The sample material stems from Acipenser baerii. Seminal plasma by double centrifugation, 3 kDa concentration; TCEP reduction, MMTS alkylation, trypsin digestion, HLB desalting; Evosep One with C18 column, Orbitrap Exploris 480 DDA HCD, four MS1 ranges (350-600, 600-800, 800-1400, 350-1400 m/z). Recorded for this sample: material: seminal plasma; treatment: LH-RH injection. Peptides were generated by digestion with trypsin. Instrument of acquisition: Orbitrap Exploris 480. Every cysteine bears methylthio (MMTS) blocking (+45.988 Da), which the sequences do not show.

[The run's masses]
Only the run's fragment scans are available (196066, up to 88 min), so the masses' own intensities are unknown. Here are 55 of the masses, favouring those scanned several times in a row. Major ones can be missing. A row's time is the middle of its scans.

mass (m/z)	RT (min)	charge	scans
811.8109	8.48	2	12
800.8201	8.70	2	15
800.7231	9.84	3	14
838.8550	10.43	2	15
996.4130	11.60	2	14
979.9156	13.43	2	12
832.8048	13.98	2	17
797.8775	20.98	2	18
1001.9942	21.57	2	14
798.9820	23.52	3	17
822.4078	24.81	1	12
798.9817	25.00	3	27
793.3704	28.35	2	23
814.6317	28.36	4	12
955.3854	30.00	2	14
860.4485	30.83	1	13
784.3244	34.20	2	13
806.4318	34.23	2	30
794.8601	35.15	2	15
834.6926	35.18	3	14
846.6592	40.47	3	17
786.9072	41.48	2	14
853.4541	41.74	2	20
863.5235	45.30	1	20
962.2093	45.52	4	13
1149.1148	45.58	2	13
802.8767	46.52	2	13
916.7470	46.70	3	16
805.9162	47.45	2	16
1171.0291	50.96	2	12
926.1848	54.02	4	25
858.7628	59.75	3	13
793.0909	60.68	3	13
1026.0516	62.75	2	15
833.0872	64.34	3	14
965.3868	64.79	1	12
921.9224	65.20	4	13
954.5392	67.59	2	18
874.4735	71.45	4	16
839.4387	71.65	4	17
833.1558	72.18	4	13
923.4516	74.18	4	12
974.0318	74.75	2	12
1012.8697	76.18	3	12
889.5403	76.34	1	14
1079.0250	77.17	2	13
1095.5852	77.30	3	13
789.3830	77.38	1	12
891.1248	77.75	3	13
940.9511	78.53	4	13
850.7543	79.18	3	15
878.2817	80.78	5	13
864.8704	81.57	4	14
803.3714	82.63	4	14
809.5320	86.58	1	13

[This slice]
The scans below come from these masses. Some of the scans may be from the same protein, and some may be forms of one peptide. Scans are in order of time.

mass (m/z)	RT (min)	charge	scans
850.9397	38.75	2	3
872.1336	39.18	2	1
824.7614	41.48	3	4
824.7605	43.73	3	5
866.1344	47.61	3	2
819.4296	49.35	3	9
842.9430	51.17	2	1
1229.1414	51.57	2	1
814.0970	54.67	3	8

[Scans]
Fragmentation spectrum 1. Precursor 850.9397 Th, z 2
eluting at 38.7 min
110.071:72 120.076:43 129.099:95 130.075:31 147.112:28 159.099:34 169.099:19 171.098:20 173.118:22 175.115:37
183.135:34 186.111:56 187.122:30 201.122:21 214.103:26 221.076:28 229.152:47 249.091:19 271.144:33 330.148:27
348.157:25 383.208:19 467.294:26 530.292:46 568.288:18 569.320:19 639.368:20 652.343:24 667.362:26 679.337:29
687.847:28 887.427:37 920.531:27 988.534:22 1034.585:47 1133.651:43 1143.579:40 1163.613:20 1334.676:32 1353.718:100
Interpreted peaks: 201.122 -> b2; 221.076 -> y2; 330.148 -> b3-H2O; 348.157 -> b3; 383.208 -> internal PWV; 467.294 -> internal PIGAK; 568.288 -> internal PWVAN; 887.427 -> y8; 1143.579 -> y11; 1353.718 -> y13
Best hit: VTM(+15.99)PIGAKPWVANVSD (0.70)
From: Beta-Ala-His dipeptidase (EOD39_5333, A0A444UEL7, Acipenser ruthenus), if the peptide is right

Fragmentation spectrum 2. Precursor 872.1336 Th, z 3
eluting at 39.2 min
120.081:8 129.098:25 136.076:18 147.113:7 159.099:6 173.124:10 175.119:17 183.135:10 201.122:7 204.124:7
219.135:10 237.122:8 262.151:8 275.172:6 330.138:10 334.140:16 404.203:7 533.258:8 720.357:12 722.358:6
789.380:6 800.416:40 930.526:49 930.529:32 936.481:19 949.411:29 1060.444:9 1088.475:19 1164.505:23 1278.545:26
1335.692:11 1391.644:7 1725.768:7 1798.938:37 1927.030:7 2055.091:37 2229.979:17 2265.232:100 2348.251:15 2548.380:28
Interpreted peaks: 120.081 -> imm(F); 175.119 -> y1; 201.122 -> b2; 930.526 -> y8; 1798.938 -> y16; 1927.030 -> y17; 2055.091 -> y19; 2265.232 -> y21; 2348.251 -> y22-CH4SO
Best hit: VTM(+15.99)PIGAKPWVANVSDPQFVAGRR selected as M+2 (0.90)
From: Beta-Ala-His dipeptidase (EOD39_5333, A0A444UEL7, Acipenser ruthenus)

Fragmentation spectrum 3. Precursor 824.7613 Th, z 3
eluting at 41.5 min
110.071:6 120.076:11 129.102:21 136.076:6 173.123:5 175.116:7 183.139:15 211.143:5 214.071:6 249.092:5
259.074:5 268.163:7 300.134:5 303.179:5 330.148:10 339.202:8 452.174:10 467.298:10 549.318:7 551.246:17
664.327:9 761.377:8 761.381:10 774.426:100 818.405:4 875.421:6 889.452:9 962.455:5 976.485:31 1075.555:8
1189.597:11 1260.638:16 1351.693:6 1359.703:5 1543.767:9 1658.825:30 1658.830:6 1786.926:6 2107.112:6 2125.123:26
Interpreted peaks: 211.143 -> internal PI; 249.092 -> internal TM(+15.99); 300.134 -> internal PW(+15.99); 303.179 -> y3; 330.148 -> b3-H2O; 339.202 -> internal PIGA; 467.298 -> internal PIGAK; 549.318 -> y5; 774.426 -> y7; 889.452 -> y8; 976.485 -> y9; 1075.555 -> y10; 1189.597 -> y11; 1260.638 -> y12; 1359.703 -> y13; 1543.767 -> y14-H2O; 1658.830 -> y15; 1786.926 -> y16; 2107.112 -> y20-H2O; 2125.123 -> y20
Best hit: VTM(+15.99)PIGAKPW(+15.99)VANVSDPQFVAGR (0.60); alternatively VTM(+15.99)PIGAKP(+15.99)WVANVSDPQFVAGR (0.10)
The site of the modification is ambiguous.
From: Beta-Ala-His dipeptidase (EOD39_5333, A0A444UEL7, Acipenser ruthenus), if the peptide is right

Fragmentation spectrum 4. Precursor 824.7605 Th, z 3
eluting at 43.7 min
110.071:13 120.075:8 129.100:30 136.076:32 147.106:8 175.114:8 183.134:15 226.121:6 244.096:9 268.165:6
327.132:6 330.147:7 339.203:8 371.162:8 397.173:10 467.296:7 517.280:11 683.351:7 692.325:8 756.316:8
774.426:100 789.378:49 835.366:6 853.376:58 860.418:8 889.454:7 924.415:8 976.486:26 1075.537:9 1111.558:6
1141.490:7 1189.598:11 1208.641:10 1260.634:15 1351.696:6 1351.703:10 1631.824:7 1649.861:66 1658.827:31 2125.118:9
Interpreted peaks: 268.165 -> internal PIG; 330.147 -> b3-H2O; 339.203 -> internal PIGA; 467.296 -> internal PIGAK; 683.351 -> internal PW(+15.99)VANV; 774.426 -> y7; 889.454 -> y8; 976.486 -> y9; 1189.598 -> y11; 1260.634 -> y12; 1658.827 -> y15; 2125.118 -> y20
Best hit: VTM(+15.99)PIGAKPW(+15.99)VANVSDPQFVAGR (0.30); alternatively VTM(+15.99)PIGAKP(+15.99)WVANVSDPQFVAGR (0.05)
The site of the modification is ambiguous.
From: Beta-Ala-His dipeptidase (EOD39_5333, A0A444UEL7, Acipenser ruthenus), if the peptide is right

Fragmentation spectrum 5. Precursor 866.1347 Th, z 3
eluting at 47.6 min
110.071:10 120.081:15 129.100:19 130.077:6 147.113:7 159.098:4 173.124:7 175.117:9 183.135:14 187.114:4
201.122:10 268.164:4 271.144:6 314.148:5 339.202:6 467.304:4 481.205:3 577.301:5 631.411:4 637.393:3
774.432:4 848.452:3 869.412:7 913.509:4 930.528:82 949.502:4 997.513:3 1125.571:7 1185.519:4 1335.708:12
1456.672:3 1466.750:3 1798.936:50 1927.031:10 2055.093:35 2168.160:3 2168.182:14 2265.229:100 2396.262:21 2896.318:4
Interpreted peaks: 120.081 -> imm(F); 175.117 -> y1; 201.122 -> b2; 268.164 -> internal PIG; 339.202 -> internal PIGA; 913.509 -> y8-NH3; 930.528 -> y8; 1798.936 -> y16; 1927.031 -> y17; 2055.093 -> y19; 2168.182 -> y20; 2265.229 -> y21; 2396.262 -> y22
Best hit: VTMPIGAKPWVANVSDPQFVAGRR (0.90)
From: Beta-Ala-His dipeptidase (EOD39_5333, A0A444UEL7, Acipenser ruthenus)

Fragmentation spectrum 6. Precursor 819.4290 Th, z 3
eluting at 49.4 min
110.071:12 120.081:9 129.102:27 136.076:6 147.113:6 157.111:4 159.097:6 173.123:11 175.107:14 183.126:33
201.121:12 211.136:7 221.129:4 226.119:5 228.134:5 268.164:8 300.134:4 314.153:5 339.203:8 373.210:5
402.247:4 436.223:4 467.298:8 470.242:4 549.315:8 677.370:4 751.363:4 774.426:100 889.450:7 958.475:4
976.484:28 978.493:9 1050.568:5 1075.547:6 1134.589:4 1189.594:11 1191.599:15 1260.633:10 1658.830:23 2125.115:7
Relative to scan 5, the neutral mass is about 140.12 Da lighter. The peaks in common include scan 5's b2. Moved by the same mass: scan 5's y16 to 1658.830 (y15 here), y21 to 2125.115 (y20 here).
Interpreted peaks: 120.081 -> imm(F); 201.121 -> b2; 226.119 -> internal PQ; 228.134 -> internal VAG; 268.164 -> internal PIG; 300.134 -> internal PW(+15.99); 314.153 -> b3-H2O; 339.203 -> internal PIGA; 402.247 -> y4; 436.223 -> y8-H2O²⁺; 467.298 -> internal PIGAK; 470.242 -> internal PW(+15.99)VA; 549.315 -> y5; 677.370 -> y6; 774.426 -> y7; 889.450 -> y8; 958.475 -> y9-H2O; 976.484 -> y9; 1075.547 -> y10; 1189.594 -> y11; 1260.633 -> y12; 1658.830 -> y15; 2125.115 -> y20
Best hit: VTMPIGAKPW(+15.99)VANVSDPQFVAGR (0.85); alternatively VTMPIGAKP(+15.99)WVANVSDPQFVAGR (0.10)
The site of the modification is ambiguous.
From: Beta-Ala-His dipeptidase (EOD39_5333, A0A444UEL7, Acipenser ruthenus)

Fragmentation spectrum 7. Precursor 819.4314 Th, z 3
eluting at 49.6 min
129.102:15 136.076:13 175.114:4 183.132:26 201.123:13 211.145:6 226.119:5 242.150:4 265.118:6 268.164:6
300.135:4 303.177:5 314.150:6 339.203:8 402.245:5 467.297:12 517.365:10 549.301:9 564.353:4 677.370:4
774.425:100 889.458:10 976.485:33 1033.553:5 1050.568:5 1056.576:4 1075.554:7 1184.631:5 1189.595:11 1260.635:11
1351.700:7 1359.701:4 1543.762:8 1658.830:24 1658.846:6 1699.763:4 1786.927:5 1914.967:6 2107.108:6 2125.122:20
The same precursor as scan 6 and at about the same time. The peaks in common include that scan's y7, y8, y9, y10, y11, y12, y15 and y20.
Interpreted peaks: 201.123 -> b2; 211.145 -> internal PI; 226.119 -> internal PQ; 242.150 -> internal IGA; 268.164 -> internal PIG; 300.135 -> internal PW(+15.99); 303.177 -> y3; 314.150 -> b3-H2O; 339.203 -> internal PIGA; 402.245 -> y4; 467.297 -> internal PIGAK; 564.353 -> internal PIGAKP; 677.370 -> y6; 774.425 -> y7; 889.458 -> y8; 976.485 -> y9; 1075.554 -> y10; 1189.595 -> y11; 1260.635 -> y12; 1359.701 -> y13; 1543.762 -> y14-H2O; 1658.830 -> y15; 1786.927 -> y16; 1914.967 -> y18; 2107.108 -> y20-H2O; 2125.122 -> y20
Best hit: VTMPIGAKPW(+15.99)VANVSDPQFVAGR (0.85); alternatively VTMPIGAKP(+15.99)WVANVSDPQFVAGR (0.10)
The site of the modification is ambiguous.
From: Beta-Ala-His dipeptidase (EOD39_5333, A0A444UEL7, Acipenser ruthenus)

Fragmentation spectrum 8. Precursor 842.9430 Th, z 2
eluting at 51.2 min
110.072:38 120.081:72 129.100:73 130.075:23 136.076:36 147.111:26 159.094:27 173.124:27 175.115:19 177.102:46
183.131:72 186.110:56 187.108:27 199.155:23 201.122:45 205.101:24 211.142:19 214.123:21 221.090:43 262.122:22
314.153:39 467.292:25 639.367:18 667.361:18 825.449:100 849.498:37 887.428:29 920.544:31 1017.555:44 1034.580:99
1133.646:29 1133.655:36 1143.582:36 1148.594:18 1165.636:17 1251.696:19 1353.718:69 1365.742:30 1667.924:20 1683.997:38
Against scan 5, this peptide measures about 911.51 Da lighter. The peaks in common include that scan's b2. Shifted by that mass: scan 5's y16 to 887.428 (y8 here), y19 to 1143.582 (y11 here), y21 to 1353.718 (y13 here).
Interpreted peaks: 159.094 -> imm(W); 201.122 -> b2; 314.153 -> b3-H2O; 887.428 -> y8; 1143.582 -> y11; 1251.696 -> b12; 1353.718 -> y13; 1365.742 -> b13
Best hit: VTMPIGAKPWVANVSD (0.90)
From: Beta-Ala-His dipeptidase (EOD39_5333, A0A444UEL7, Acipenser ruthenus)

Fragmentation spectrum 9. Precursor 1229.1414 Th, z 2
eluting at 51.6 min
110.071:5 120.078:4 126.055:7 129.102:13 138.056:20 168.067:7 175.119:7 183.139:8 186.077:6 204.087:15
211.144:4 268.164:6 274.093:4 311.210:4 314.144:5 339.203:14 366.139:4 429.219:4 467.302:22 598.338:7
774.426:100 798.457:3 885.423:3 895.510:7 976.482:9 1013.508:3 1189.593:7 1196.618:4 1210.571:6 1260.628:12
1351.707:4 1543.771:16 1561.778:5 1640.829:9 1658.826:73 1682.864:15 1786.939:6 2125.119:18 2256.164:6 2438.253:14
Interpreted peaks: 120.078 -> imm(F); 175.119 -> y1; 211.144 -> internal PI; 268.164 -> internal PIG; 339.203 -> internal PIGA; 429.219 -> b4; 467.302 -> internal PIGAK; 774.426 -> y7; 798.457 -> b8; 895.510 -> b9; 976.482 -> y9; 1189.593 -> y11; 1260.628 -> y12; 1543.771 -> y14-H2O; 1561.778 -> y14; 1640.829 -> y15-H2O; 1658.826 -> y15; 1682.864 -> b16; 1786.939 -> y16; 2125.119 -> y20; 2256.164 -> y21
Best hit: VTMPIGAKPW(+15.99)VANVSDPQFVAGR selected as M+1 (0.90)
From: Beta-Ala-His dipeptidase (EOD39_5333, A0A444UEL7, Acipenser ruthenus)

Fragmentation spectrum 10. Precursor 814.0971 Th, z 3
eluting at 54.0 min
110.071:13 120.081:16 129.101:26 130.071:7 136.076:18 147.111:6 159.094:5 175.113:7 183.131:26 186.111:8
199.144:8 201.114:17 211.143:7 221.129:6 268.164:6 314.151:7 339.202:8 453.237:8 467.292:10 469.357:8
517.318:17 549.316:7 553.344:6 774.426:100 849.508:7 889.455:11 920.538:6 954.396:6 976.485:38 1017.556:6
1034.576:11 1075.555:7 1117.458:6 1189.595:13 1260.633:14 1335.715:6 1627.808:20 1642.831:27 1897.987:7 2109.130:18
Against scan 6, this peptide measures about 16.00 Da lighter. The peaks in common include that scan's y5, y7, y8, y9, y10, y11 and y12. Moved by the same mass: that scan's y15 to 1642.831, y20 to 2109.130.
Interpreted peaks: 120.081 -> imm(F); 159.094 -> imm(W); 211.143 -> internal PI; 268.164 -> internal PIG; 314.151 -> b3-H2O; 339.202 -> internal PIGA; 549.316 -> y5; 774.426 -> y7; 889.455 -> y8; 976.485 -> y9; 1075.555 -> y10; 1189.595 -> y11; 1260.633 -> y12; 1642.831 -> y15; 2109.130 -> y20
Best hit: VTMPIGAKPWVANVSDPQFVAGR (0.90)
From: Beta-Ala-His dipeptidase (EOD39_5333, A0A444UEL7, Acipenser ruthenus)

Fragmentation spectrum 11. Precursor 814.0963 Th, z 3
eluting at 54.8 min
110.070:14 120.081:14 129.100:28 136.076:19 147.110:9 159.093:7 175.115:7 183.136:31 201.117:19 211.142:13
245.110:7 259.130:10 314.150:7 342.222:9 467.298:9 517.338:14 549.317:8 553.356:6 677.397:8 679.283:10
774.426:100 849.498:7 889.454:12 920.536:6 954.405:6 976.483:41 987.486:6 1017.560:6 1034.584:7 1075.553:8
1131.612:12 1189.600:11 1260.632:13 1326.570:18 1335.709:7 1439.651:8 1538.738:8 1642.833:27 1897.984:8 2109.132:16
The same precursor as scan 10. Recurring here: that scan's y7, y8, y9, y10, y11, y12, y15 and y20.
Interpreted peaks: 120.081 -> imm(F); 159.093 -> imm(W); 211.142 -> internal PI; 314.150 -> b3-H2O; 467.298 -> internal PIGAK; 549.317 -> y5; 774.426 -> y7; 889.454 -> y8; 976.483 -> y9; 1075.553 -> y10; 1189.600 -> y11; 1260.632 -> y12; 1642.833 -> y15; 2109.132 -> y20
Best hit: VTMPIGAKPWVANVSDPQFVAGR (0.90)
From: Beta-Ala-His dipeptidase (EOD39_5333, A0A444UEL7, Acipenser ruthenus)

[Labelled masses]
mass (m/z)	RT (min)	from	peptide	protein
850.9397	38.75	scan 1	VTM(+15.99)PIGAKPWVANVSD (uncertain)	Beta-Ala-His dipeptidase (A0A444UEL7), if the peptide is right
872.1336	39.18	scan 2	VTM(+15.99)PIGAKPWVANVSDPQFVAGRR selected as M+2	Beta-Ala-His dipeptidase (A0A444UEL7)
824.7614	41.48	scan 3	VTM(+15.99)PIGAKPW(+15.99)VANVSDPQFVAGR (uncertain)	Beta-Ala-His dipeptidase (A0A444UEL7), if the peptide is right
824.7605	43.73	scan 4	VTM(+15.99)PIGAKPW(+15.99)VANVSDPQFVAGR (only a guess)	Beta-Ala-His dipeptidase (A0A444UEL7), if the peptide is right
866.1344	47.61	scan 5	VTMPIGAKPWVANVSDPQFVAGRR	Beta-Ala-His dipeptidase (A0A444UEL7)
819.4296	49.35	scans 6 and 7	VTMPIGAKPW(+15.99)VANVSDPQFVAGR (site uncertain)	Beta-Ala-His dipeptidase (A0A444UEL7)
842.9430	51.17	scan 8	VTMPIGAKPWVANVSD	Beta-Ala-His dipeptidase (A0A444UEL7)
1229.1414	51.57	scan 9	VTMPIGAKPW(+15.99)VANVSDPQFVAGR selected as M+1	Beta-Ala-His dipeptidase (A0A444UEL7)
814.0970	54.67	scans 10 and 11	VTMPIGAKPWVANVSDPQFVAGR	Beta-Ala-His dipeptidase (A0A444UEL7)

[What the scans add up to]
- Scans 2, 5, 6, 7, 8, 9, 10 and 11: 3 peptides of Beta-Ala-His dipeptidase (EOD39_5333, A0A444UEL7, Acipenser ruthenus). These scans cover residues 378-401 of its 478 residues. Scans 1, 3 and 4 may belong here too.